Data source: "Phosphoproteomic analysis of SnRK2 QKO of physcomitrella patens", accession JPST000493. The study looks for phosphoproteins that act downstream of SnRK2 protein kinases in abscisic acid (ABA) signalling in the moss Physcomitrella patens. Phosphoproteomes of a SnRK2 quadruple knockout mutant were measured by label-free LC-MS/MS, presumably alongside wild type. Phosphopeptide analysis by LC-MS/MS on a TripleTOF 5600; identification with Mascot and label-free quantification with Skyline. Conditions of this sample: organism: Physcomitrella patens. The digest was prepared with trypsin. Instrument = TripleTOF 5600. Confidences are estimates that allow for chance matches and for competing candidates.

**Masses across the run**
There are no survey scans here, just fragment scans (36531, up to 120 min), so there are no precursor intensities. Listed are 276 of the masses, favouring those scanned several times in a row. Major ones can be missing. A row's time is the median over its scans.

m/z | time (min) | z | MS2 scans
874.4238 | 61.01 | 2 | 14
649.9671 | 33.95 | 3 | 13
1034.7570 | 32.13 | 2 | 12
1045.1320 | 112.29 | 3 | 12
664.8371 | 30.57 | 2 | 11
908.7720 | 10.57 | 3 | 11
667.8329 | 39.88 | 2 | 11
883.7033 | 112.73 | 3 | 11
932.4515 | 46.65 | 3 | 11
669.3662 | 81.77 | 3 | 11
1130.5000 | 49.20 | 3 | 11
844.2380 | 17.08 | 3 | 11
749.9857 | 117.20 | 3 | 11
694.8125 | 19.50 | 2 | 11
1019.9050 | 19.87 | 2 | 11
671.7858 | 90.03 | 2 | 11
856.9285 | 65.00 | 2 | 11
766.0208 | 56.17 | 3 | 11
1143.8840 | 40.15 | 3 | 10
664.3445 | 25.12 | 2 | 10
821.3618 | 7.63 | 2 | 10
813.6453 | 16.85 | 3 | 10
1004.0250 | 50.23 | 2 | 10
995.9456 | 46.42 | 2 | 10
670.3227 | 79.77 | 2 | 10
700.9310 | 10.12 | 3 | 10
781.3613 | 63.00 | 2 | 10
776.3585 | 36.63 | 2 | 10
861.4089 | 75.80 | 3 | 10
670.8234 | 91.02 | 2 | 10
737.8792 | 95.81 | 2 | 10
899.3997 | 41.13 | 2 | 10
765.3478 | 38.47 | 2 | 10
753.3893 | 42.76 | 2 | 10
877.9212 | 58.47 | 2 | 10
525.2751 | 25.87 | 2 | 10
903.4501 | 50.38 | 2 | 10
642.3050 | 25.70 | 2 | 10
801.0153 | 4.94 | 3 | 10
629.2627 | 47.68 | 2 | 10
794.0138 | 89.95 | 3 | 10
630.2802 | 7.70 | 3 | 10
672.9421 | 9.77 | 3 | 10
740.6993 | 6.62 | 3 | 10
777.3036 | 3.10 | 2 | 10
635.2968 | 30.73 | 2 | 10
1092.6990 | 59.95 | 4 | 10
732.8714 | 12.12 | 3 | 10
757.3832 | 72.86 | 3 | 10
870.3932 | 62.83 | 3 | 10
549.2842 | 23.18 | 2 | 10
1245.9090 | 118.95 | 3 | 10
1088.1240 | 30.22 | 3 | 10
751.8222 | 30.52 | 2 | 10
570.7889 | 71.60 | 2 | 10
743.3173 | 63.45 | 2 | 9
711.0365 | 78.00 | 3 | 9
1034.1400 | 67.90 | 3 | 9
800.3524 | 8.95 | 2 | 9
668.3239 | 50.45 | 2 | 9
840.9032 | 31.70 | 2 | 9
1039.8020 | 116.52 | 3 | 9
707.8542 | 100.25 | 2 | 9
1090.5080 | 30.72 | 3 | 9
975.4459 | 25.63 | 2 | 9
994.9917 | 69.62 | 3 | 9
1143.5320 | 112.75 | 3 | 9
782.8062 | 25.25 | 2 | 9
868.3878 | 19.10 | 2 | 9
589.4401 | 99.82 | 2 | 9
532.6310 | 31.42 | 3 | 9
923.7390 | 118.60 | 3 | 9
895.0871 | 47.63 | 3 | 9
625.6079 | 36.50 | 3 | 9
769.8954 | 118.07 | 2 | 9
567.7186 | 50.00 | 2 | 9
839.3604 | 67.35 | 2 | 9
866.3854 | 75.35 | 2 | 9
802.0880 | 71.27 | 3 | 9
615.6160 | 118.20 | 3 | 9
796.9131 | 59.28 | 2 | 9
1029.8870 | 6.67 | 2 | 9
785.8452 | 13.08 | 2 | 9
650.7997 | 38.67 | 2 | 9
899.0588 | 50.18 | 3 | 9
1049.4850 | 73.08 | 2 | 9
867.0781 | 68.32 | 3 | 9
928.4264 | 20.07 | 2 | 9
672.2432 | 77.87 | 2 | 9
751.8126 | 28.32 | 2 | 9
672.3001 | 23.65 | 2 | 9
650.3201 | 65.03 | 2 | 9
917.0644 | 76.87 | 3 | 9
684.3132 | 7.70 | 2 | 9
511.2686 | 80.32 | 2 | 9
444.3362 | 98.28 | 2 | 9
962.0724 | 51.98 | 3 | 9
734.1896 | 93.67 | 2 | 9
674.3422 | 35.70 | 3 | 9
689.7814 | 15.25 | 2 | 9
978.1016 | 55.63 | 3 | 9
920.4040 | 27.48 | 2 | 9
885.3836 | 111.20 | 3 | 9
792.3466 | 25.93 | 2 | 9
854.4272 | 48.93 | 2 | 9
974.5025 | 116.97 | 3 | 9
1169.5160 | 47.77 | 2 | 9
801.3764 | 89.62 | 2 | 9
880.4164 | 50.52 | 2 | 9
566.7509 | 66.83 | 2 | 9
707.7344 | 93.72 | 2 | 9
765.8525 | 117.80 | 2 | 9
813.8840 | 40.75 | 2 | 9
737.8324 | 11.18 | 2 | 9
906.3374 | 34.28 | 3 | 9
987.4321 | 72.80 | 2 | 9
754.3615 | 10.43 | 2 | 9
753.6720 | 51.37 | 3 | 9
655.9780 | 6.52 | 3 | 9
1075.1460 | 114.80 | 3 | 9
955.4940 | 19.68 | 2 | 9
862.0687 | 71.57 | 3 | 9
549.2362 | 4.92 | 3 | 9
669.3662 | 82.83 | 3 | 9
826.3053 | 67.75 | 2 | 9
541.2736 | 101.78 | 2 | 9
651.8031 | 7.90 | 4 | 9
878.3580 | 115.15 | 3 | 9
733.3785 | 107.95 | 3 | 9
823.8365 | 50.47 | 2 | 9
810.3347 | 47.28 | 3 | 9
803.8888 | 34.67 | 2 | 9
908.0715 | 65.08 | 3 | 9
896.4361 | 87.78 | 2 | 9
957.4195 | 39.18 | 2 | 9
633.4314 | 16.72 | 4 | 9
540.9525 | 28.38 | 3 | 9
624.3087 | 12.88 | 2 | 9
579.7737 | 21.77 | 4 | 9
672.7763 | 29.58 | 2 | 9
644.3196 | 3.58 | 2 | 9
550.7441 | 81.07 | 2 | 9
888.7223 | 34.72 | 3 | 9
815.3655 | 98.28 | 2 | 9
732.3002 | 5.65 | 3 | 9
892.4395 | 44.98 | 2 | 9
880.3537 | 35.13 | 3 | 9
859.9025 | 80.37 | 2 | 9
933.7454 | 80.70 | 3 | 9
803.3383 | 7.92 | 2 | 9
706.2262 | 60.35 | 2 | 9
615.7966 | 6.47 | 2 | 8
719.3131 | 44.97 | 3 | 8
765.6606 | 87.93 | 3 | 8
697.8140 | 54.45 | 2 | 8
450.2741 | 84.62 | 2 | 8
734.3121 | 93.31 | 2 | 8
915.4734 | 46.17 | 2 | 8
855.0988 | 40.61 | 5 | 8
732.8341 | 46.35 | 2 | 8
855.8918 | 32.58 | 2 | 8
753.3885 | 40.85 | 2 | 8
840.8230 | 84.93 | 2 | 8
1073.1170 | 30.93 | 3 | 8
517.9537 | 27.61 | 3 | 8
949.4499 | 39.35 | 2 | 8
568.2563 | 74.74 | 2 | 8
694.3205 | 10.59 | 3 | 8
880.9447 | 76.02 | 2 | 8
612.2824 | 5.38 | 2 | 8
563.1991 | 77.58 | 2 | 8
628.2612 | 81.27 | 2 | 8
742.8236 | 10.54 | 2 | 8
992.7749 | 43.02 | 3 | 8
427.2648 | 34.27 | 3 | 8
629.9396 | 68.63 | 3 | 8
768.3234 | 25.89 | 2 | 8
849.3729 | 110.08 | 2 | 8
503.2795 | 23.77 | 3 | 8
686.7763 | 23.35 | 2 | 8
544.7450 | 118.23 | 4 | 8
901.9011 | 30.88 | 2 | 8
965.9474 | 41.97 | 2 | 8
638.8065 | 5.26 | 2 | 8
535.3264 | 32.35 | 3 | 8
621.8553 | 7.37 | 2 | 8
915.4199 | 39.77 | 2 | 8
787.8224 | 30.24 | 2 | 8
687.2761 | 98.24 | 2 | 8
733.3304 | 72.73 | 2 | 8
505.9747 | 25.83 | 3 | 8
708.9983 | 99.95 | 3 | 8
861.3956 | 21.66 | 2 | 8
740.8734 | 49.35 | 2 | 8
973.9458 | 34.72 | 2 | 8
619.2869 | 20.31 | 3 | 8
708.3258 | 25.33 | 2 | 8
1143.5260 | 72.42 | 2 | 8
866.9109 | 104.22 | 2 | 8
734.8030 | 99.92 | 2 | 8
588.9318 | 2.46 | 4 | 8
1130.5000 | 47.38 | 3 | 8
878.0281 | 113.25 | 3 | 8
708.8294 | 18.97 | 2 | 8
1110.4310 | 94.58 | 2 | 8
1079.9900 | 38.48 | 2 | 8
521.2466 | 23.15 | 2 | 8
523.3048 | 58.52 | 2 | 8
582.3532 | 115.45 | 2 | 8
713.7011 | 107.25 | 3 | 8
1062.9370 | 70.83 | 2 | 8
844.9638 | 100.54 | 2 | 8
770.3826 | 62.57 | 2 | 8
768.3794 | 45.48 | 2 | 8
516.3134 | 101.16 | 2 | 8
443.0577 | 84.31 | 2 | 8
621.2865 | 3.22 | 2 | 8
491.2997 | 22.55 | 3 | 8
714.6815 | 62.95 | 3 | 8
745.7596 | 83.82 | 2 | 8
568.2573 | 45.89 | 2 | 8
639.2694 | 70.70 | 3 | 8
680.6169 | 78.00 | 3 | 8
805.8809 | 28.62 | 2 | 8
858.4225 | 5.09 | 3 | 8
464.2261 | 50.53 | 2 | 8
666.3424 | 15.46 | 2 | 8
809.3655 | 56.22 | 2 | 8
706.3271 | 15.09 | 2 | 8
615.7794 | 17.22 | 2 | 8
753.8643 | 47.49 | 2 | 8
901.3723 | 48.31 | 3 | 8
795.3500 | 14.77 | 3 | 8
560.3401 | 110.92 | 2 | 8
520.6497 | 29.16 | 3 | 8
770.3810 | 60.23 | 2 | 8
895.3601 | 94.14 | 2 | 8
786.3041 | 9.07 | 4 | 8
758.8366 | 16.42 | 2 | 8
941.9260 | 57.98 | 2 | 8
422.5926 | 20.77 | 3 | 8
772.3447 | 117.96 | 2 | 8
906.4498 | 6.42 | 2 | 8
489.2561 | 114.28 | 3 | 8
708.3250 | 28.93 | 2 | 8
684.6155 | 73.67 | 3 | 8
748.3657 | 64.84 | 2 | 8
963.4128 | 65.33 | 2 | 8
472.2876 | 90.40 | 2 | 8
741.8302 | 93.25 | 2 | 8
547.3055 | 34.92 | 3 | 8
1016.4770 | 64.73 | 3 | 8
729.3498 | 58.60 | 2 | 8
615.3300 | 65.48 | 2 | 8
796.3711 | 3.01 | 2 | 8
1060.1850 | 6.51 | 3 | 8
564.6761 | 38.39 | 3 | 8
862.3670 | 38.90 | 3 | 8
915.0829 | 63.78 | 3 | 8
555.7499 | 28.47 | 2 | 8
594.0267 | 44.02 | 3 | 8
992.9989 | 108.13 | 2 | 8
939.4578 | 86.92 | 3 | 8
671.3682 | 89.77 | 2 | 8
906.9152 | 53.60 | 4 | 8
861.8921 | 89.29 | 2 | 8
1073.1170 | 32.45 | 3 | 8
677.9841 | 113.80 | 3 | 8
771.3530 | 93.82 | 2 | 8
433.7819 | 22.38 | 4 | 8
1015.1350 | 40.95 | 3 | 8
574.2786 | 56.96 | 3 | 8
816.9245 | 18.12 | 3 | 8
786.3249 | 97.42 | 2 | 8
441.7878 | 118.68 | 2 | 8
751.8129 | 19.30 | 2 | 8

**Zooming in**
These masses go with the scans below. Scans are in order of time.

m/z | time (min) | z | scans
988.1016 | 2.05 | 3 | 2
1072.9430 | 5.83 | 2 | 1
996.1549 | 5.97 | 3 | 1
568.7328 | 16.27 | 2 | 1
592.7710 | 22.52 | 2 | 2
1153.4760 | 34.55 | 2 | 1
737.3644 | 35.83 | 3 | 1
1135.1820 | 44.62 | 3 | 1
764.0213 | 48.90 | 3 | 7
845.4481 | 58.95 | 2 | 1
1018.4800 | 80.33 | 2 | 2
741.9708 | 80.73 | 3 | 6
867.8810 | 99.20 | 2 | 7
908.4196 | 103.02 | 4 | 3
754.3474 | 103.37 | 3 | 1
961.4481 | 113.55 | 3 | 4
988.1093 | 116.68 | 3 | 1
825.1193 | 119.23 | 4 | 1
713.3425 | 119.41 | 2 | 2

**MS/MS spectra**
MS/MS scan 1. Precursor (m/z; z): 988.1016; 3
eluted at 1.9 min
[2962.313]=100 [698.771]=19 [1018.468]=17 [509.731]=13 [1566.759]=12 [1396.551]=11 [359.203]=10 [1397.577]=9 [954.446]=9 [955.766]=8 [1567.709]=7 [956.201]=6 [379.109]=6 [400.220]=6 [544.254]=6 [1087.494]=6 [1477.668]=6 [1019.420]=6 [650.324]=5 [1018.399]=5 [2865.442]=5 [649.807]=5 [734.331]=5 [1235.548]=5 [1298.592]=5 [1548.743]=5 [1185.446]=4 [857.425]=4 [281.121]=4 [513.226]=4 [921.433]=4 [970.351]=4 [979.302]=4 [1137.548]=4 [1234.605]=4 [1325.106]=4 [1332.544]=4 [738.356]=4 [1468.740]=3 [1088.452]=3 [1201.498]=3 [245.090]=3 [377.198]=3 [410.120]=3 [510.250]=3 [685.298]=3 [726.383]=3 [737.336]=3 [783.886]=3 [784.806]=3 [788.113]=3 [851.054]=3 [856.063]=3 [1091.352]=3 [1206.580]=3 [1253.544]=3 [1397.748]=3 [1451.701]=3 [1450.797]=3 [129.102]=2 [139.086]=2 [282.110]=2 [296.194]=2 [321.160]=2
Suggested sequence: IS(ph)LPSSKPTSQSTTAPNS(ph)PPSSGSM(ox)PSR
Estimated confidence: doubtful, 30%
Next best: ISLPS(ph)SKPTSQSTTAPNS(ph)PPSSGSM(ox)PSR (doubtful, 20%); ISLPSS(ph)KPTSQSTTAPNS(ph)PPSSGSM(ox)PSR (doubtful, 20%); ISLPSSKPTS(ph)QSTTAPNS(ph)PPSSGSM(ox)PSR (doubtful, 10%)
Fragment ions for the first candidate: {"359.203": "y3", "737.336": "y7", "1018.468": "y10", "509.731": "y10(2+)", "1185.446": "y11", "1396.551": "y13", "698.771": "y13(2+)", "1206.580": "b11", "1566.759": "b15", "783.886": "b15(2+)", "1087.494": "y11-H3PO4", "544.254": "y11-H3PO4(2+)", "1298.592": "y13-H3PO4", "296.194": "b3-H3PO4", "1397.748": "b14-H3PO4", "1477.668": "b14-H2O", "1468.740": "b15-H3PO4", "1548.743": "b15-H2O", "1253.544": "b25-H3PO4(2+)", "400.220": "int PSSK"}

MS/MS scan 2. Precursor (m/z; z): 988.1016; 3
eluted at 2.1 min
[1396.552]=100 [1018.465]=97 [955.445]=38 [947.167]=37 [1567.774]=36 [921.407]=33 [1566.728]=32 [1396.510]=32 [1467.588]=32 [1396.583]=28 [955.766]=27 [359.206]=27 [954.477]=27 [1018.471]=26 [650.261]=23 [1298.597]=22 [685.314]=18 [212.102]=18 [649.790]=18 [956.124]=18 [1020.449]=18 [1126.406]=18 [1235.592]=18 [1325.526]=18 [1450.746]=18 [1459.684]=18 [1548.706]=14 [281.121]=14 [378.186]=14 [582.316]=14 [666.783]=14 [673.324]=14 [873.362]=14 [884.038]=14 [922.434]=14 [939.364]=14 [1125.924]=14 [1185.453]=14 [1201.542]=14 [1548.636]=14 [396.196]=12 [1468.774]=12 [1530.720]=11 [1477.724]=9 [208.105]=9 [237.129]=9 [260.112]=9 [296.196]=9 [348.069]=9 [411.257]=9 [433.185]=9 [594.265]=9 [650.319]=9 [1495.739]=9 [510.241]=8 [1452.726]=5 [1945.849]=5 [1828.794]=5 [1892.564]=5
Suggested sequence: ISLPS(ph)SKPTSQSTTAPNS(ph)PPSSGSM(ox)PSR
Estimated confidence: doubtful, 20%
Next best: ISLPSSKPTSQS(ph)TTAPNS(ph)PPSSGSM(ox)PSR (doubtful, 15%); ISLPSS(ph)KPTSQSTTAPNS(ph)PPSSGSM(ox)PSR (doubtful, 15%); ISLPSSKPTS(ph)QSTTAPNS(ph)PPSSGSM(ox)PSR (doubtful, 15%)
Fragment ions for the first candidate: {"359.206": "y3", "921.407": "y9", "1018.465": "y10", "1185.453": "y11", "650.261": "y12(2+)", "1396.552": "y13", "1467.588": "y14", "411.257": "b4", "1566.728": "b15", "673.324": "y7-CH4SO", "1201.542": "y12-H3PO4", "1298.597": "y13-H3PO4", "649.790": "y13-H3PO4(2+)", "685.314": "y14-H3PO4(2+)", "296.196": "b3-H2O", "1468.774": "b15-H3PO4", "1548.706": "b15-H2O", "955.445": "prec-H3PO4(3+)", "212.102": "int PN"}

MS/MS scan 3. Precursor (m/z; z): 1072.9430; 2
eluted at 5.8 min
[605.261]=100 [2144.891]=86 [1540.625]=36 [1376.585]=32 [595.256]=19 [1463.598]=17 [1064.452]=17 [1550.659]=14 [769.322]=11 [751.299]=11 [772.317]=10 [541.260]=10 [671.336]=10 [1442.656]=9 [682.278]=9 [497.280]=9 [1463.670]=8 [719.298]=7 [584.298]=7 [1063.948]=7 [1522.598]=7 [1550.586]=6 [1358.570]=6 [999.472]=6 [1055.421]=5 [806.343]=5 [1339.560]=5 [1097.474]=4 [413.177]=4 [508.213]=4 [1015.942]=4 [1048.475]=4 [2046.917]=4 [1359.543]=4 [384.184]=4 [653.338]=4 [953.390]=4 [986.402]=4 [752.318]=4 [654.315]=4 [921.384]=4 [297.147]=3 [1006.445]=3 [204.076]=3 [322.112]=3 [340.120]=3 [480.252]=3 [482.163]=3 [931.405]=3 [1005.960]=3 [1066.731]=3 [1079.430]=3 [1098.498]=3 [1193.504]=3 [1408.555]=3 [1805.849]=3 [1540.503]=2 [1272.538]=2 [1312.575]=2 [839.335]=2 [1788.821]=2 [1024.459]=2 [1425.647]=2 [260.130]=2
Suggested sequence: SLS(ph)NLSSPSGSGANSNPPAM(ox)SS
Estimated confidence: tentative, 55%
Next best: S(ph)LSNLSSPSGSGANSNPPAM(ox)SS (tentative, 40%)
Fragment ions for the first candidate: {"340.120": "y3", "508.213": "y5", "605.261": "y6", "719.298": "y7", "806.343": "y8", "1376.585": "y15", "1463.598": "y16", "1550.659": "y17", "482.163": "b4", "595.256": "b5", "682.278": "b6", "769.322": "b7", "953.390": "b9", "1097.474": "b11", "1339.560": "b14", "1540.625": "b16", "322.112": "y3-H2O", "1312.575": "y15-CH4SO", "1358.570": "y15-H2O", "1359.543": "y15-NH3", "384.184": "b4-H3PO4", "497.280": "b5-H3PO4", "584.298": "b6-H3PO4", "671.336": "b7-H3PO4", "751.299": "b7-H2O", "999.472": "b11-H3PO4", "1079.430": "b11-H2O", "1408.555": "b15-H2O", "1442.656": "b16-H3PO4", "1522.598": "b16-H2O", "1063.948": "prec-H2O(2+)", "1064.452": "prec-NH3(2+)", "2144.891": "prec", "413.177": "int NSNP"}

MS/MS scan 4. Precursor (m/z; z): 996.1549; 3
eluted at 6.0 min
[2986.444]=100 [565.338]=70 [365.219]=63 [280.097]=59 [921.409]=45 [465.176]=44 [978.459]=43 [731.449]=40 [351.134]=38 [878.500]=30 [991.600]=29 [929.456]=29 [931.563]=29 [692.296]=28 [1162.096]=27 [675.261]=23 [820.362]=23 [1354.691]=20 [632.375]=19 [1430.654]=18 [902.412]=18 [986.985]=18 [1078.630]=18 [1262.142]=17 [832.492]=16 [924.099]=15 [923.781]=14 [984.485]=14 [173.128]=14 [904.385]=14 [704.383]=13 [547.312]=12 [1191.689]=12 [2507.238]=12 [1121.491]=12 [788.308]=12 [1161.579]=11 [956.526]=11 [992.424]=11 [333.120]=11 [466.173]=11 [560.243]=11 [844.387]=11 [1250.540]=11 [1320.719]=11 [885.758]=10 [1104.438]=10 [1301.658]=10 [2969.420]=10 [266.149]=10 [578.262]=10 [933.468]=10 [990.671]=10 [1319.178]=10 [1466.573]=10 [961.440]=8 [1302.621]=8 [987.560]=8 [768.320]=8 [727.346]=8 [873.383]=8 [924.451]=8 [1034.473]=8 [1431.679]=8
Suggested sequence: TVPPAVPGIVFLSGGQSEEEATQNLNAM(ox)N
Estimated confidence: fairly confident, 90%
Next best: -
Fragment ions: {"280.097": "y2", "351.134": "y3", "465.176": "y4", "578.262": "y5", "692.296": "y6", "820.362": "y7", "921.409": "y8", "1121.491": "y10", "1250.540": "y11", "929.456": "y27(3+)", "565.338": "b6", "832.492": "b9", "931.563": "b10", "1078.630": "b11", "904.385": "y8-NH3", "173.128": "a2", "2986.444": "prec", "266.149": "int PPA", "365.219": "int VPPA"}

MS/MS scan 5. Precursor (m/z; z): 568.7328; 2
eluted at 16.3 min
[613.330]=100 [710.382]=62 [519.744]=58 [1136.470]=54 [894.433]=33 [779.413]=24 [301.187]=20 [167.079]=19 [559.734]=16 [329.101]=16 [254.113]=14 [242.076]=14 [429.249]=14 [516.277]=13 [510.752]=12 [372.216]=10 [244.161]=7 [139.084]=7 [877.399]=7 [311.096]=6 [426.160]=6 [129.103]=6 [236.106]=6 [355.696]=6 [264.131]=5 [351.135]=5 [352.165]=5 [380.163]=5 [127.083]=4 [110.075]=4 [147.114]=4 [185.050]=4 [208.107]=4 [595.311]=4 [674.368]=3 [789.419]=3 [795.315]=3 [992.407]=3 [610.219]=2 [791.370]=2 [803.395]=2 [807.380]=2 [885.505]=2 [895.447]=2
Suggested sequence: GSDS(ph)PPSGAGPK
Estimated confidence: confident, 99%
Next best: -
Fragment ions: {"147.114": "y1", "244.161": "y2", "301.187": "y3", "429.249": "y5", "516.277": "y6", "613.330": "y7", "710.382": "y8", "355.696": "y8(2+)", "992.407": "y10", "129.103": "y1-H2O", "595.311": "y7-H2O", "779.413": "y9-H3PO4", "894.433": "y10-H3PO4", "242.076": "b3-H2O", "426.160": "b5-H3PO4", "795.315": "b10-H3PO4", "519.744": "prec-H3PO4(2+)", "559.734": "prec-H2O(2+)"}

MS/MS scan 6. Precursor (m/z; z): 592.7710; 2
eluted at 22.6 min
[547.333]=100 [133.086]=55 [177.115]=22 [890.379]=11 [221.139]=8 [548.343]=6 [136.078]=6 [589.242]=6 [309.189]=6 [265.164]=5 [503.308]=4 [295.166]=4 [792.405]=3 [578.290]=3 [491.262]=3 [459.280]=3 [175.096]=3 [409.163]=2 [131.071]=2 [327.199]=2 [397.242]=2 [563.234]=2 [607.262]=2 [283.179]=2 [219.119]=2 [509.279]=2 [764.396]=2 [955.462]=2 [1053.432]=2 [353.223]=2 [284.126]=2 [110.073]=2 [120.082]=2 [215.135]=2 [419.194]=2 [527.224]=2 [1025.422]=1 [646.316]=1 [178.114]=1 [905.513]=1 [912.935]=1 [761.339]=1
Suggested sequence: ART(ph)PTPGEYL
Estimated confidence: fairly confident, 95%
Next best: ARTPT(ph)PGEYL (doubtful, 5%)
Fragment ions for the first candidate: {"295.166": "y2", "578.290": "y5", "409.163": "b3", "607.262": "b5", "761.339": "b7", "890.379": "b8", "1053.432": "b9", "527.224": "b9(2+)", "509.279": "b5-H3PO4", "589.242": "b5-H2O", "792.405": "b8-H3PO4", "955.462": "b9-H3PO4", "136.078": "imm(Y)"}

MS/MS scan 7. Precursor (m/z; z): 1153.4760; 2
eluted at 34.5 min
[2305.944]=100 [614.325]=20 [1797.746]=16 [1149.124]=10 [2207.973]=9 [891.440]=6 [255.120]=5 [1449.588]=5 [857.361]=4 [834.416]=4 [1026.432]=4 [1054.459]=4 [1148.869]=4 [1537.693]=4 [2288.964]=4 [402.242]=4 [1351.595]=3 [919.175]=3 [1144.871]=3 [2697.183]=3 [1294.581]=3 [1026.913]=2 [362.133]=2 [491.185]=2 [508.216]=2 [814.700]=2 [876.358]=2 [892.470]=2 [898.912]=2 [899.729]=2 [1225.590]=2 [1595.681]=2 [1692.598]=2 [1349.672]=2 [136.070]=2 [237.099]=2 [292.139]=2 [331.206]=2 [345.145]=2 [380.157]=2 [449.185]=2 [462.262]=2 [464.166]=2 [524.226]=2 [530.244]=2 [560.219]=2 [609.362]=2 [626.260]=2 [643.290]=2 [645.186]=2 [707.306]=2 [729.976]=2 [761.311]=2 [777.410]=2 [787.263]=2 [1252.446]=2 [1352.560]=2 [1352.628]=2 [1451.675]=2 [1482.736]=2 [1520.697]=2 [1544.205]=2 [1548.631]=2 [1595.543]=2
Suggested sequence: YQSEYSVGS(ph)GNYGGYPDAGVR
Estimated confidence: confident, 99%
Next best: -
Fragment ions: {"331.206": "y3", "402.242": "y4", "614.325": "y6", "834.416": "y8", "891.440": "y9", "1449.588": "y14", "1548.631": "y15", "857.361": "b7", "1252.446": "b11", "1692.598": "b15", "1294.581": "y13-H3PO4", "1351.595": "y14-H3PO4", "1537.693": "y16-H3PO4", "362.133": "b3-NH3", "491.185": "b4-NH3"}

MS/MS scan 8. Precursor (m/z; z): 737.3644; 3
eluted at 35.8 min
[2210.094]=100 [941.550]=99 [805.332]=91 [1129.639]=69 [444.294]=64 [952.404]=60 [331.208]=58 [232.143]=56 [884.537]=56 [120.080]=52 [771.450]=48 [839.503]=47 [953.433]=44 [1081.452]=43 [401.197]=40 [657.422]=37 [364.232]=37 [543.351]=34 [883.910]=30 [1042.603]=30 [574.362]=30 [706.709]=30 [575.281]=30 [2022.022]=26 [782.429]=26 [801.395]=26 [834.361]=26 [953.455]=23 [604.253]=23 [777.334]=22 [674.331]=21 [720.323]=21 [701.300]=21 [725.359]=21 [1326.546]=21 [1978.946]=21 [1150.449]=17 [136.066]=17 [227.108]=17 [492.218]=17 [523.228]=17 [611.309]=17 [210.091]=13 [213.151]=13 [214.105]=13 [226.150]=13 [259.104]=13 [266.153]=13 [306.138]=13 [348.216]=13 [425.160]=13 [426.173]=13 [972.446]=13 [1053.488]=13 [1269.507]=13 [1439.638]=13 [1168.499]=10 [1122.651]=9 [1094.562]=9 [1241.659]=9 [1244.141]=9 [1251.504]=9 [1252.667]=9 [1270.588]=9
Suggested sequence: RGESSSSGGFESTGLNNVIVGR
Estimated confidence: confident, 99%
Next best: -
Fragment ions: {"232.143": "y2", "331.208": "y3", "444.294": "y4", "543.351": "y5", "771.450": "y7", "884.537": "y8", "941.550": "y9", "1042.603": "y10", "1129.639": "y11", "805.332": "b9", "952.404": "b10", "1081.452": "b11", "1168.499": "b12", "1326.546": "b14", "1439.638": "b15", "720.323": "b15(2+)", "777.334": "b16(2+)", "834.361": "b17(2+)", "883.910": "b18(2+)", "1978.946": "b20", "1241.659": "y12-NH3", "1251.504": "b13-H2O", "120.080": "imm(F)"}

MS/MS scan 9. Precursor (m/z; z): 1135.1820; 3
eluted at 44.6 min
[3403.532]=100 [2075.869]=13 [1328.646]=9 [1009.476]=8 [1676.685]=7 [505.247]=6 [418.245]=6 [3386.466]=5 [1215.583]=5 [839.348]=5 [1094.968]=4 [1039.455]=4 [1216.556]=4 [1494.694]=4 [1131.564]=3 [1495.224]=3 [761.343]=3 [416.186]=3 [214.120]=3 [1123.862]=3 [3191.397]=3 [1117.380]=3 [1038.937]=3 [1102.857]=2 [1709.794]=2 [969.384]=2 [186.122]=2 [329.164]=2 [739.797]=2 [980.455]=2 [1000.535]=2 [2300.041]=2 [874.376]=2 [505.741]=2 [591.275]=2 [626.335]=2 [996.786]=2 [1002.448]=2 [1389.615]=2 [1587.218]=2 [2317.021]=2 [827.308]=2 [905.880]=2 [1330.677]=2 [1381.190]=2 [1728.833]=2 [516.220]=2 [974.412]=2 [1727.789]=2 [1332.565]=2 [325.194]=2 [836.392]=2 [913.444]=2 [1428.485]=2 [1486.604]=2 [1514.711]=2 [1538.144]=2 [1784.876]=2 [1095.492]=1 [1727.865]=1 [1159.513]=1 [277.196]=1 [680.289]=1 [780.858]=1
Suggested sequence: NVDSPLNSM(ox)IQLPSSQPTSGASS(ph)PPSHGSGQSR
Estimated confidence: tentative, 60%
Next best: NVDSPLNSM(ox)IQLPSSQPTS(ph)GASSPPSHGSGQSR (doubtful, 15%); NVDSPLNSM(ox)IQLPSSQPTSGAS(ph)SPPSHGSGQSR (doubtful, 10%)
Fragment ions for the first candidate: {"591.275": "y6", "1009.476": "y10", "505.247": "y10(2+)", "739.797": "y15(2+)", "1676.685": "y17", "2075.869": "y21", "1094.968": "y22(2+)", "2317.021": "y23", "1332.565": "y26(2+)", "1389.615": "y27(2+)", "1494.694": "y29(2+)", "214.120": "b2", "974.412": "b9", "1215.583": "b11", "1328.646": "b12", "1587.218": "y31-NH3(2+)", "1709.794": "b16-H2O", "186.122": "a2"}

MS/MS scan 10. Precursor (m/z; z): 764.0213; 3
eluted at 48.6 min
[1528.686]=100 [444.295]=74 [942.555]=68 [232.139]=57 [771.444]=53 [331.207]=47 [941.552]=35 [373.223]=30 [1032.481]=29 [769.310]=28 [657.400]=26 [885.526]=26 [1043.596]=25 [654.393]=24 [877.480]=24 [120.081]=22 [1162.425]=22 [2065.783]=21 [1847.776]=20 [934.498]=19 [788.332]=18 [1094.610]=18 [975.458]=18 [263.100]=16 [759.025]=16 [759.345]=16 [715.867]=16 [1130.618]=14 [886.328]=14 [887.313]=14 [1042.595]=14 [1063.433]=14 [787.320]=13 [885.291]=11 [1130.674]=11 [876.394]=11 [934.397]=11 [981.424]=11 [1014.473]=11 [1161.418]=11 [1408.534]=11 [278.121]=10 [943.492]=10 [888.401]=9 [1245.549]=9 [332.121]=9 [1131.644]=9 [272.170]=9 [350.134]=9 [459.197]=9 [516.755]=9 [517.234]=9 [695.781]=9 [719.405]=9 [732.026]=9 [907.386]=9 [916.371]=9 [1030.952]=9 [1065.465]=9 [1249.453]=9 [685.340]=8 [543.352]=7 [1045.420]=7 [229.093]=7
Against scan 8, the neutral mass is about 79.97 Da heavier. Recurring here: that scan's y2, y3, y4, y5, y7, y9 and y10. Shifted by that mass: that scan's b11 to 1161.418.
Suggested sequence: RGESSS(ph)SGGFESTGLNNVIVGR
Estimated confidence: tentative, 55%
Next best: RGESSSS(ph)GGFESTGLNNVIVGR (tentative, 40%)
Fragment ions for the first candidate: {"232.139": "y2", "331.207": "y3", "444.295": "y4", "543.352": "y5", "657.400": "y6", "771.444": "y7", "941.552": "y9", "1042.595": "y10", "517.234": "b5", "1161.418": "b11", "787.320": "b9-H3PO4", "934.397": "b10-H3PO4", "1063.433": "b11-H3PO4", "120.081": "imm(F)"}

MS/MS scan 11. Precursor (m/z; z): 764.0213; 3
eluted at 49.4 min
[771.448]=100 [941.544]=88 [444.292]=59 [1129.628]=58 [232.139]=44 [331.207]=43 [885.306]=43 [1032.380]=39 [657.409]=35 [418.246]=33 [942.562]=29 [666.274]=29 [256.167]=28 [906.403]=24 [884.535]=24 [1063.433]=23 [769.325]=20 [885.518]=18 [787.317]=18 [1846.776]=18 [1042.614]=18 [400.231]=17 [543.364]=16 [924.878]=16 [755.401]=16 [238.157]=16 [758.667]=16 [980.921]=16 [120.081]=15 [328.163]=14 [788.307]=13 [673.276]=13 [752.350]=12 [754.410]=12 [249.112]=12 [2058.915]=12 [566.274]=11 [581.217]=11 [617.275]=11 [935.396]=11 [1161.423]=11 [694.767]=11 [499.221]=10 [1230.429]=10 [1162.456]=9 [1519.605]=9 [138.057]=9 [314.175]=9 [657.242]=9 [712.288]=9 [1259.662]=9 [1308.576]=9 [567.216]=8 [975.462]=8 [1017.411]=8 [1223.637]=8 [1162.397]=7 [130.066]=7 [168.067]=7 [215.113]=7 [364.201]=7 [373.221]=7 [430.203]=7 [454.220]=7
Suggested sequence: RGESS(ph)SSGGFESTGLNNVIVGR
Estimated confidence: tentative, 40%
Next best: RGESSS(ph)SGGFESTGLNNVIVGR (doubtful, 30%); RGESSSS(ph)GGFESTGLNNVIVGR (doubtful, 20%)
Fragment ions for the first candidate: {"232.139": "y2", "331.207": "y3", "444.292": "y4", "543.364": "y5", "657.409": "y6", "771.448": "y7", "884.535": "y8", "941.544": "y9", "1042.614": "y10", "1129.628": "y11", "430.203": "b4", "885.306": "b9", "1032.380": "b10", "1161.423": "b11", "581.217": "b11(2+)", "1519.605": "b15", "1846.776": "b18", "2058.915": "b20", "215.113": "y2-NH3", "754.410": "y7-NH3", "499.221": "b5-H3PO4", "787.317": "b9-H3PO4", "1063.433": "b11-H3PO4", "1230.429": "b12-H2O", "694.767": "b14-H2O(2+)", "328.163": "int NNV", "120.081": "imm(F)"}

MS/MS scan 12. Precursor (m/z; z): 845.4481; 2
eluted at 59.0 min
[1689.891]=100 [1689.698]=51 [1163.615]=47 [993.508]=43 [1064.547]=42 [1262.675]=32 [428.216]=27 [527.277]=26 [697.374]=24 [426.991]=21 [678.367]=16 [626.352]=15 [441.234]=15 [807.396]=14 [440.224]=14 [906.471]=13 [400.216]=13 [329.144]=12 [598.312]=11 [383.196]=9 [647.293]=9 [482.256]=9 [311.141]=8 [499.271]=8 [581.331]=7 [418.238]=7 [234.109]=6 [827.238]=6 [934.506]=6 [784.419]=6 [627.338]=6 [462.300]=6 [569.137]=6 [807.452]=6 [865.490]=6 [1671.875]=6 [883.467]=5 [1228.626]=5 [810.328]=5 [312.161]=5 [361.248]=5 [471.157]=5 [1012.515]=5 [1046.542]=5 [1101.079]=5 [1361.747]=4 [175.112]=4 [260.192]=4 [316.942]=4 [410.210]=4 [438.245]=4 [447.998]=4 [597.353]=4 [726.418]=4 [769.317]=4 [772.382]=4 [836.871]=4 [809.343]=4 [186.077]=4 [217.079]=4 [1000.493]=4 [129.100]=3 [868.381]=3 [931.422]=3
Suggested sequence: AGAEVVVASVESETTIK
Estimated confidence: confident, 99%
Next best: -
Fragment ions: {"260.192": "y2", "361.248": "y3", "462.300": "y4", "678.367": "y6", "807.396": "y7", "906.471": "y8", "993.508": "y9", "1064.547": "y10", "1163.615": "y11", "1262.675": "y12", "1361.747": "y13", "329.144": "b4", "428.216": "b5", "527.277": "b6", "626.352": "b7", "697.374": "b8", "784.419": "b9", "1012.515": "b11", "1228.626": "b13", "1046.542": "y10-H2O", "410.210": "b5-H2O", "865.490": "b10-H2O", "400.216": "a5", "1689.891": "prec"}

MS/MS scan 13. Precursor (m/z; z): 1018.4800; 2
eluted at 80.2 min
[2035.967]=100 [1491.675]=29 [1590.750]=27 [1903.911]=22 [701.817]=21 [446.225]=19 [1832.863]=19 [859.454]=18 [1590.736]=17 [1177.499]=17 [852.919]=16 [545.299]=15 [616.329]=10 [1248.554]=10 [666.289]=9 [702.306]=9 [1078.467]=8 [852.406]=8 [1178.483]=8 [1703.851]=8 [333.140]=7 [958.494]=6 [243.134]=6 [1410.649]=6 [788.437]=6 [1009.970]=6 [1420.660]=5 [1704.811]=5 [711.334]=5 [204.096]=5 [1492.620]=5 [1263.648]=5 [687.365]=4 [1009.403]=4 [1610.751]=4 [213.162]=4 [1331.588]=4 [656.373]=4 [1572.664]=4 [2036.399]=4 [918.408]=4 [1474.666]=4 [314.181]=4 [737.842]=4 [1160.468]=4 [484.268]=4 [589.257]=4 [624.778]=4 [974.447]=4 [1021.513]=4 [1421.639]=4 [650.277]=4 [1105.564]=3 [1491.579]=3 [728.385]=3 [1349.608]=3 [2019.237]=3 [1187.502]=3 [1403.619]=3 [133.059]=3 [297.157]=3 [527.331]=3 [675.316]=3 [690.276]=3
Suggested sequence: TASEGGFENNAVATAAVLEAN
Estimated confidence: confident, 99%
Next best: -
Fragment ions: {"133.059": "y1", "204.096": "y2", "333.140": "y3", "446.225": "y4", "545.299": "y5", "616.329": "y6", "687.365": "y7", "859.454": "y9", "1590.750": "y16", "650.277": "b7", "1177.499": "b12", "1248.554": "b13", "1349.608": "b14", "1420.660": "b15", "1491.675": "b16", "1590.736": "b17", "1703.851": "b18", "1832.863": "b19", "1903.911": "b20", "1160.468": "b12-NH3", "1331.588": "b14-H2O", "1403.619": "b15-NH3", "1474.666": "b16-NH3", "1009.970": "prec-NH3(2+)", "2035.967": "prec", "213.162": "int VL", "243.134": "int LE"}

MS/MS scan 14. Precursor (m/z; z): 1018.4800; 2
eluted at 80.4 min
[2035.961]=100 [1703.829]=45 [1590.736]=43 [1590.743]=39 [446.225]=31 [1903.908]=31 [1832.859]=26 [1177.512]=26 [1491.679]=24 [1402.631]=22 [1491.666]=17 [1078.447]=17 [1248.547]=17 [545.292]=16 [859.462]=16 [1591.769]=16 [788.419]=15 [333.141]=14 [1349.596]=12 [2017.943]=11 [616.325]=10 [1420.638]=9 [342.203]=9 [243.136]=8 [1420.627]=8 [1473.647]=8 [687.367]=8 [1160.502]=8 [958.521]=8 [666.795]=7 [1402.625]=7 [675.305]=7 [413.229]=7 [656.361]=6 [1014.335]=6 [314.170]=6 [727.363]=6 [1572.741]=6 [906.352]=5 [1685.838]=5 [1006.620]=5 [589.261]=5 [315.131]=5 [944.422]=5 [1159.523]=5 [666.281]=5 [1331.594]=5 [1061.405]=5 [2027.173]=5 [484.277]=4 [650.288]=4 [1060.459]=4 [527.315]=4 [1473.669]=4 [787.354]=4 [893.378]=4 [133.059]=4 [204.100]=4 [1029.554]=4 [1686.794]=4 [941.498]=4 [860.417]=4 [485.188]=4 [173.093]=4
The same precursor as scan 13 and at about the same time. Shared peaks include scan 13's y1, y2, y3, y4, y5, y6, y7 and y9.
Suggested sequence: TASEGGFENNAVATAAVLEAN
Estimated confidence: confident, 99%
Next best: -
Fragment ions: {"133.059": "y1", "204.100": "y2", "333.141": "y3", "446.225": "y4", "545.292": "y5", "616.325": "y6", "687.367": "y7", "788.419": "y8", "859.462": "y9", "958.521": "y10", "1029.554": "y11", "173.093": "b2", "650.288": "b7", "893.378": "b9", "1078.447": "b11", "1177.512": "b12", "1248.547": "b13", "1349.596": "b14", "1420.638": "b15", "1491.666": "b16", "1590.736": "b17", "1703.829": "b18", "1832.859": "b19", "1903.908": "b20", "315.131": "y3-H2O", "941.498": "y10-NH3", "1061.405": "b11-NH3", "1160.502": "b12-NH3", "1331.594": "b14-H2O", "1402.625": "b15-H2O", "1473.669": "b16-H2O", "1572.741": "b17-H2O", "1685.838": "b18-H2O", "1686.794": "b18-NH3", "2035.961": "prec", "243.136": "int LE", "314.170": "int LEA", "342.203": "int VLE"}

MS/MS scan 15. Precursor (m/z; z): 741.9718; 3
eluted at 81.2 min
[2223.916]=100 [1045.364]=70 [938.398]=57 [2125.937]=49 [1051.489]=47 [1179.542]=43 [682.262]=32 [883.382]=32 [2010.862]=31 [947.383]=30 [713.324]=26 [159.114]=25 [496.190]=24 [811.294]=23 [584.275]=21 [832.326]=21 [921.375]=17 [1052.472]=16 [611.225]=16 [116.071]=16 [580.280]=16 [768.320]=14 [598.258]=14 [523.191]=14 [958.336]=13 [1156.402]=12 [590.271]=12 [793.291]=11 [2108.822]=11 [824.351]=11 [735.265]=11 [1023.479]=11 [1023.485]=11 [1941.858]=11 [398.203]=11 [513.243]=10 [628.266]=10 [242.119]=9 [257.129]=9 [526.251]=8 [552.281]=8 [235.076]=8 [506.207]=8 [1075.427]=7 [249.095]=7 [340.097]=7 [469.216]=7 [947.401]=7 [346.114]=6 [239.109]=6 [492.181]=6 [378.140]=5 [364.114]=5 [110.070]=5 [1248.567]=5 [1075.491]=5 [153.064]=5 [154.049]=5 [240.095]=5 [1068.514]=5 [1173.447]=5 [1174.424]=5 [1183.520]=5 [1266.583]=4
Suggested sequence: SVQQHEDNLQSM(ox)EADRGS(ph)P
Estimated confidence: confident, 99%
Next best: -
Fragment ions: {"116.071": "y1", "340.097": "y3", "496.190": "y4", "611.225": "y5", "682.262": "y6", "811.294": "y7", "958.336": "y8", "1045.364": "y9", "523.191": "y9(2+)", "1173.447": "y10", "580.280": "b5", "824.351": "b7", "938.398": "b8", "1051.489": "b9", "526.251": "b9(2+)", "1179.542": "b10", "590.271": "b10(2+)", "1266.583": "b11", "1941.858": "b17", "2108.822": "b18", "513.243": "y5-H3PO4", "257.129": "y5-H3PO4(2+)", "584.275": "y6-H3PO4", "713.324": "y7-H3PO4", "793.291": "y7-H2O", "947.383": "y9-H3PO4", "1075.427": "y10-H3PO4", "1156.402": "y10-NH3", "921.375": "b8-NH3", "1248.567": "b11-H2O", "2010.862": "b18-H3PO4", "159.114": "a2", "1023.485": "a9", "2223.916": "prec", "235.076": "int SM(ox)", "492.181": "int QSM(ox)E", "110.070": "imm(H)"}

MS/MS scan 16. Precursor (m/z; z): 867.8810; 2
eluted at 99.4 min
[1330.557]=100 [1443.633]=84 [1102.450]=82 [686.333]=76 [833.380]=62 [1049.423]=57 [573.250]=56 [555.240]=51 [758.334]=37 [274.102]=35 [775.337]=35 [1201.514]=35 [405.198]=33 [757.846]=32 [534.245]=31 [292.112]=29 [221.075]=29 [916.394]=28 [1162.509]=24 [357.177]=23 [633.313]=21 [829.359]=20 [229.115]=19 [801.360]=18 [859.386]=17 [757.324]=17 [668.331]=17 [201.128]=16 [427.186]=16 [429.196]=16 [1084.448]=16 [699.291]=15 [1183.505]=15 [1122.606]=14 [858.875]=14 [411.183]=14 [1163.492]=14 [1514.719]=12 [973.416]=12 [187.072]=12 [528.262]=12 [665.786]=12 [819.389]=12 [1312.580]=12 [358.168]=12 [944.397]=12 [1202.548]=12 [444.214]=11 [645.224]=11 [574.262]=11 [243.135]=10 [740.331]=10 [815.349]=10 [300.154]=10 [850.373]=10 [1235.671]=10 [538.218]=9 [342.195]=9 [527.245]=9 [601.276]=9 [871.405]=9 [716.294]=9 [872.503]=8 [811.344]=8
Suggested sequence: DLQSEIDDGEVEIADS
Estimated confidence: confident, 99%
Next best: -
Fragment ions: {"221.075": "y2", "292.112": "y3", "405.198": "y4", "534.245": "y5", "633.313": "y6", "819.389": "y8", "1049.423": "y10", "1162.509": "y11", "229.115": "b2", "357.177": "b3", "444.214": "b4", "573.250": "b5", "686.333": "b6", "801.360": "b7", "916.394": "b8", "973.416": "b9", "1102.450": "b10", "1201.514": "b11", "1330.557": "b12", "1443.633": "b13", "274.102": "y3-H2O", "427.186": "b4-NH3", "555.240": "b5-H2O", "668.331": "b6-H2O", "1084.448": "b10-H2O", "1183.505": "b11-H2O", "1312.580": "b12-H2O", "858.875": "prec-H2O(2+)", "187.072": "int GE", "243.135": "int EI", "300.154": "int IAD", "429.196": "int EIAD"}

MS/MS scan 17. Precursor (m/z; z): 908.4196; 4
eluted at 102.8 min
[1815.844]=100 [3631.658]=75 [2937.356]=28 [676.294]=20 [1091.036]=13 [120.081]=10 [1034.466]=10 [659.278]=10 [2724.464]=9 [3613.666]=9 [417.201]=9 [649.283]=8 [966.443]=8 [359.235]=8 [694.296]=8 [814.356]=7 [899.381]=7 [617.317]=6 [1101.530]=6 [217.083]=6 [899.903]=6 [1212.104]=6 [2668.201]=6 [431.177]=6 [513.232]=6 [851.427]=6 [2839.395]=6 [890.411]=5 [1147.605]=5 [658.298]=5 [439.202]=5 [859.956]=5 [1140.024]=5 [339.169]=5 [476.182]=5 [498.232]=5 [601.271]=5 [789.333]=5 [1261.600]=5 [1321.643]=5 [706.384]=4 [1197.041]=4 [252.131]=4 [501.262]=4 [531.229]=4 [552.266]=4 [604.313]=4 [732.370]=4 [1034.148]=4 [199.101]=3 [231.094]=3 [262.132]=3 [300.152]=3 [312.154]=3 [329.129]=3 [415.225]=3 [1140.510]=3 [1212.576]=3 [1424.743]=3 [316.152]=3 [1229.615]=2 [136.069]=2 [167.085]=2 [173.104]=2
Suggested sequence: ESLSNYPTAFGANPLES(ph)ALRQSNHAYDEEALR
Estimated confidence: leaning, 80%
Next best: ESLSNYPTAFGANPLESALRQS(ph)NHAYDEEALR (doubtful, 10%)
Fragment ions for the first candidate: {"359.235": "y3", "617.317": "y5", "966.443": "y8", "552.266": "y9(2+)", "851.427": "y14(2+)", "1140.024": "y19(2+)", "1197.041": "y20(2+)", "2668.201": "y23", "2937.356": "y26", "1034.148": "y27(3+)", "217.083": "b2", "417.201": "b4", "694.296": "b6", "439.202": "y7-H2O(2+)", "1091.036": "y19-H3PO4(2+)", "1212.104": "y22-H3PO4(2+)", "2839.395": "y26-H3PO4", "312.154": "b3-H2O", "513.232": "b5-H2O", "676.294": "b6-H2O", "120.081": "imm(F)"}

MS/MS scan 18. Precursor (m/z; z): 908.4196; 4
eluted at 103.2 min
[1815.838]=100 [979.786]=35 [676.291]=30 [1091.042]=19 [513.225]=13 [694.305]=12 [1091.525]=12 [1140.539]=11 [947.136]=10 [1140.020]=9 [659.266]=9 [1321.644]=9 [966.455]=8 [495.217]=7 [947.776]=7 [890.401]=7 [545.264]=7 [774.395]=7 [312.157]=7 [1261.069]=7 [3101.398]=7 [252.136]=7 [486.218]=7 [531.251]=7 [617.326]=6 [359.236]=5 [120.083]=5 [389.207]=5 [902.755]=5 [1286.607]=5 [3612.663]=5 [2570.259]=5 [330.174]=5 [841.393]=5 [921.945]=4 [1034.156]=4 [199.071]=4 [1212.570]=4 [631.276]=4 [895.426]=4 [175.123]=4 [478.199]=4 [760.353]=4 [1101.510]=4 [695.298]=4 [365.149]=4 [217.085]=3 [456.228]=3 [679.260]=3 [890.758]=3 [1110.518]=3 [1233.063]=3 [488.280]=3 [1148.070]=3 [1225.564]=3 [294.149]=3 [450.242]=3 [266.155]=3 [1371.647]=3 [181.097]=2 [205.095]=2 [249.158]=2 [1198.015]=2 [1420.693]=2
Suggested sequence: ESLSNYPTAFGANPLES(ph)ALRQSNHAYDEEALR
Estimated confidence: tentative, 50%
Next best: ESLSNYPTAFGANPLESALRQS(ph)NHAYDEEALR (tentative, 40%)
Fragment ions for the first candidate: {"359.236": "y3", "488.280": "y4", "617.326": "y5", "895.426": "y7", "966.455": "y8", "1140.020": "y19(2+)", "760.353": "y19(3+)", "1261.069": "y22(2+)", "979.786": "y26(3+)", "1034.156": "y27(3+)", "217.085": "b2", "531.251": "b5", "694.305": "b6", "1110.518": "b10", "1091.042": "y19-H3PO4(2+)", "1148.070": "y20-H3PO4(2+)", "2570.259": "y23-H3PO4", "1371.647": "y25-H3PO4(2+)", "199.071": "b2-H2O", "312.157": "b3-H2O", "513.225": "b5-H2O", "676.291": "b6-H2O", "1815.838": "prec(2+)", "120.083": "imm(F)"}

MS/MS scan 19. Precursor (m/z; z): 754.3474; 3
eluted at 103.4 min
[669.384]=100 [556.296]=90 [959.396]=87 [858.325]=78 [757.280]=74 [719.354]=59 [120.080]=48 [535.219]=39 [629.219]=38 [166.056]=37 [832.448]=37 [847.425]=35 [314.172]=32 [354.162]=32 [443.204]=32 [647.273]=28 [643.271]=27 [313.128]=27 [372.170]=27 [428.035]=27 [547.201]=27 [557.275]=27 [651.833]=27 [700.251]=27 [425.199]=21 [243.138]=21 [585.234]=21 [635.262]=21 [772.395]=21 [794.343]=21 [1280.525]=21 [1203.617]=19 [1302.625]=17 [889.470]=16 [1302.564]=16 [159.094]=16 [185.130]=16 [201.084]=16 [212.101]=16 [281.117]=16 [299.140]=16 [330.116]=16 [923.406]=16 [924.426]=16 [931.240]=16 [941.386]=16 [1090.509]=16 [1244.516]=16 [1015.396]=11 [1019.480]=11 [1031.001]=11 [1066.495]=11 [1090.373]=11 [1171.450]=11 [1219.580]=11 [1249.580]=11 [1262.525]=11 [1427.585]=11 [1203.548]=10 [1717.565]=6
Suggested sequence: IAEELIYGAENVTTGASNDFM(ox)
Estimated confidence: confident, 99%
Next best: -
Fragment ions: {"166.056": "y1", "629.219": "y5", "700.251": "y6", "757.280": "y7", "858.325": "y8", "959.396": "y9", "185.130": "b2", "314.172": "b3", "556.296": "b5", "669.384": "b6", "832.448": "b7", "889.470": "b8", "425.199": "b4-H2O", "120.080": "imm(F)"}

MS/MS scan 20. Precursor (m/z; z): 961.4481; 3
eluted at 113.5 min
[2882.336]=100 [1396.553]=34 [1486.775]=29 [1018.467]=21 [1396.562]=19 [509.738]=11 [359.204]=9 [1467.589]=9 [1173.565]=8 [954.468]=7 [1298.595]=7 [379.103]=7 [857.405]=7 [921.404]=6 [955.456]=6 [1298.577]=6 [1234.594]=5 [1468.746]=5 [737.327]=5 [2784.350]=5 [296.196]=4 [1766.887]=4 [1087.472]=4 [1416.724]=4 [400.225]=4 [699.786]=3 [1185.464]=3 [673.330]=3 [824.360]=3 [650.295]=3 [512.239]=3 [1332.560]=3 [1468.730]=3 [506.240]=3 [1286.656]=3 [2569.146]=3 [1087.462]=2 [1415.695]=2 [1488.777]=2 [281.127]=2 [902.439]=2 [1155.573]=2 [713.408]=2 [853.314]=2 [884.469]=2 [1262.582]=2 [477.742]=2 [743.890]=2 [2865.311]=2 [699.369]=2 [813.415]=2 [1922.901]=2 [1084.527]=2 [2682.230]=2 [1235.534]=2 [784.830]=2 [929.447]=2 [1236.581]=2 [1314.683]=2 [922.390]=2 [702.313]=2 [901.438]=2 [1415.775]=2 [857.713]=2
Suggested sequence: ISLPSSKPTSQSTTAPNS(ph)PPSSGSM(ox)PSR
Estimated confidence: confident, 99%
Next best: -
Fragment ions: {"359.204": "y3", "506.240": "y4", "650.295": "y6", "737.327": "y7", "824.360": "y8", "921.404": "y9", "1018.467": "y10", "509.738": "y10(2+)", "1185.464": "y11", "1396.553": "y13", "1467.589": "y14", "784.830": "y15(2+)", "2569.146": "y25", "2682.230": "y26", "713.408": "b7", "1314.683": "b13", "1486.775": "b15", "743.890": "b15(2+)", "1262.582": "b25(2+)", "673.330": "y7-CH4SO", "954.468": "y10-CH4SO", "1087.472": "y11-H3PO4", "1298.577": "y13-H3PO4", "1332.560": "y13-CH4SO", "296.196": "b3-H2O", "699.369": "b14-H2O(2+)", "1468.746": "b15-H2O", "1766.887": "b18-H3PO4", "955.456": "prec-H2O(3+)", "2882.336": "prec", "379.103": "int PNS(ph)"}

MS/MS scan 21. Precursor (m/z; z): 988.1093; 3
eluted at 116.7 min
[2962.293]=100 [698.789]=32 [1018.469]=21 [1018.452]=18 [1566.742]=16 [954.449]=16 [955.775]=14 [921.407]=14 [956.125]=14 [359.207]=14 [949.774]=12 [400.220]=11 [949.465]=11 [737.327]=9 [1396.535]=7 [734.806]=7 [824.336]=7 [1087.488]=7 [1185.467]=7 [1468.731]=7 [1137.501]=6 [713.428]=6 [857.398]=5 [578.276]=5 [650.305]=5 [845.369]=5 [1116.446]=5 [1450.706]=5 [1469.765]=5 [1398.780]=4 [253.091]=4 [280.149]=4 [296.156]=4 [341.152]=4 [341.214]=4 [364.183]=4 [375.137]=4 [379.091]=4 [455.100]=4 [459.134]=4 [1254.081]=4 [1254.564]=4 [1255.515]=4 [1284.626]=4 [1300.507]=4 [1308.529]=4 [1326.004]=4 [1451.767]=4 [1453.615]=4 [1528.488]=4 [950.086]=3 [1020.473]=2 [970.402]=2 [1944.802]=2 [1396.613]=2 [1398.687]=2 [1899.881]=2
Suggested sequence: ISLPSSKPTS(ph)QSTTAPNS(ph)PPSSGSM(ox)PSR
Estimated confidence: doubtful, 20%
Next best: ISLPSSKPTSQS(ph)TTAPNS(ph)PPSSGSM(ox)PSR (doubtful, 15%); ISLPSSKPT(ph)SQSTTAPNS(ph)PPSSGSM(ox)PSR (doubtful, 15%); IS(ph)LPSSKPTSQSTTAPNS(ph)PPSSGSM(ox)PSR (doubtful, 10%)
Fragment ions for the first candidate: {"359.207": "y3", "650.305": "y6", "737.327": "y7", "921.407": "y9", "1018.469": "y10", "1185.467": "y11", "1396.535": "y13", "698.789": "y13(2+)", "713.428": "b7", "1566.742": "b15", "1944.802": "b18", "1087.488": "y11-H3PO4", "1116.446": "y21-H2O(2+)", "2962.293": "prec", "400.220": "int PSSK"}

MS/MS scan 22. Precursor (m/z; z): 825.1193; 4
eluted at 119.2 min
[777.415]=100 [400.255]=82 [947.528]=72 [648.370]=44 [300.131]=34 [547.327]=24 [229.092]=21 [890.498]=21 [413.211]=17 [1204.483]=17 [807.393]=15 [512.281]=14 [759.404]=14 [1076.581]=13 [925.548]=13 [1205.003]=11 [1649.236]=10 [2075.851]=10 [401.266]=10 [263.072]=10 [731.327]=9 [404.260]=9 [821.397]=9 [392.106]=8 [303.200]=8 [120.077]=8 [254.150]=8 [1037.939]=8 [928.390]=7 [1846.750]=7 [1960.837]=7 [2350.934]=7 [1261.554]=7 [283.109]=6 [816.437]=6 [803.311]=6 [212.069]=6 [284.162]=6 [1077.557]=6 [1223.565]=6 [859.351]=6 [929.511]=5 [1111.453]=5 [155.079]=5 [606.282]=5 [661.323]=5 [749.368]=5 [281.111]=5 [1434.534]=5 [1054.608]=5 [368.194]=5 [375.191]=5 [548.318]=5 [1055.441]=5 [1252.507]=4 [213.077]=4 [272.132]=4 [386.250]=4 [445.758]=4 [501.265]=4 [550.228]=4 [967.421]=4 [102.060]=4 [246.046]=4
Suggested sequence: NNAIVC(gsh)NIGHFDNEIDM(ox)EGLETFPGVK
Estimated confidence: leaning, 80%
Next best: -
Fragment ions: {"303.200": "y3", "400.255": "y4", "547.327": "y5", "648.370": "y6", "777.415": "y7", "890.498": "y8", "445.758": "y8(2+)", "947.528": "y9", "1076.581": "y10", "229.092": "b2", "300.131": "b3", "413.211": "b4", "512.281": "b5", "859.351": "b13(2+)", "1846.750": "b14", "1037.939": "b16(2+)", "1111.453": "b17(2+)", "2350.934": "b18", "1204.483": "b19(2+)", "759.404": "y7-H2O", "929.511": "y9-H2O", "212.069": "b2-NH3", "283.109": "b3-NH3", "1252.507": "b20-NH3(2+)", "272.132": "a3", "1649.236": "prec(2+)", "254.150": "int PGV", "263.072": "int DM(ox)"}

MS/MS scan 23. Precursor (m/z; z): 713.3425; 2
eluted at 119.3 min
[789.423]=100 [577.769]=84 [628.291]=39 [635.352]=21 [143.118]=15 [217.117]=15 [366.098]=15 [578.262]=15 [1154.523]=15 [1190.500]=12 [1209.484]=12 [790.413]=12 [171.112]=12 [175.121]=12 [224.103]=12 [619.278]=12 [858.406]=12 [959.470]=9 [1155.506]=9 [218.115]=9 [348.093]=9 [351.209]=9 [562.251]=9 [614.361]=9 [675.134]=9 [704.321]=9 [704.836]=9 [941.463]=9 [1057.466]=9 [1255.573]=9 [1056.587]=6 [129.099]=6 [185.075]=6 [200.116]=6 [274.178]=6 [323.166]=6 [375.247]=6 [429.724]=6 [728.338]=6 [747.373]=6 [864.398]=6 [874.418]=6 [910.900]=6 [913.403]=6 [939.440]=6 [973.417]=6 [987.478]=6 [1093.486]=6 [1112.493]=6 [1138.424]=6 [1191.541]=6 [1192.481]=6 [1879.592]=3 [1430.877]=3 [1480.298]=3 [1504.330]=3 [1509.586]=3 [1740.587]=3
Suggested sequence: AVTPTS(ph)PGPYTVR
Estimated confidence: fairly confident, 95%
Next best: -
Fragment ions: {"175.121": "y1", "635.352": "y5", "789.423": "y7", "1057.466": "y9", "1154.523": "y10", "577.769": "y10(2+)", "1255.573": "y11", "628.291": "y11(2+)", "171.112": "b2", "429.724": "y8-H3PO4(2+)", "619.278": "y11-H2O(2+)", "351.209": "b4-H2O", "790.413": "b9-H3PO4", "143.118": "a2", "704.836": "prec-NH3(2+)"}

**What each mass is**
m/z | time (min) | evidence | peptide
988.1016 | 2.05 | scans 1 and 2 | IS(ph)LPSSKPTSQSTTAPNS(ph)PPSSGSM(ox)PSR (only a guess)
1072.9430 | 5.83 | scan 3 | SLS(ph)NLSSPSGSGANSNPPAM(ox)SS (site uncertain)
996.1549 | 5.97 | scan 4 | TVPPAVPGIVFLSGGQSEEEATQNLNAM(ox)N
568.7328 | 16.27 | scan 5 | GSDS(ph)PPSGAGPK
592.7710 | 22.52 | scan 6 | ART(ph)PTPGEYL (site uncertain)
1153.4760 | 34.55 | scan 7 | YQSEYSVGS(ph)GNYGGYPDAGVR
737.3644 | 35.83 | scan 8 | RGESSSSGGFESTGLNNVIVGR
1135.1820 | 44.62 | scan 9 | NVDSPLNSM(ox)IQLPSSQPTSGASS(ph)PPSHGSGQSR (site uncertain)
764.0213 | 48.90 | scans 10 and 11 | RGESSS(ph)SGGFESTGLNNVIVGR (site uncertain)
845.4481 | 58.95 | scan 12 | AGAEVVVASVESETTIK
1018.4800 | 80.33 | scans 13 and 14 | TASEGGFENNAVATAAVLEAN
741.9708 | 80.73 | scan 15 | SVQQHEDNLQSM(ox)EADRGS(ph)P
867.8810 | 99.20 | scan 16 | DLQSEIDDGEVEIADS
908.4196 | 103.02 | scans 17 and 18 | ESLSNYPTAFGANPLES(ph)ALRQSNHAYDEEALR (site uncertain)
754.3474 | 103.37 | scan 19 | IAEELIYGAENVTTGASNDFM(ox)
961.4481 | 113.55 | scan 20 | ISLPSSKPTSQSTTAPNS(ph)PPSSGSM(ox)PSR
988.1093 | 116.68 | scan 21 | ISLPSSKPTS(ph)QSTTAPNS(ph)PPSSGSM(ox)PSR (only a guess)
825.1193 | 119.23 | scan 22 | NNAIVC(gsh)NIGHFDNEIDM(ox)EGLETFPGVK (uncertain)
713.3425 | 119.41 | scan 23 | AVTPTS(ph)PGPYTVR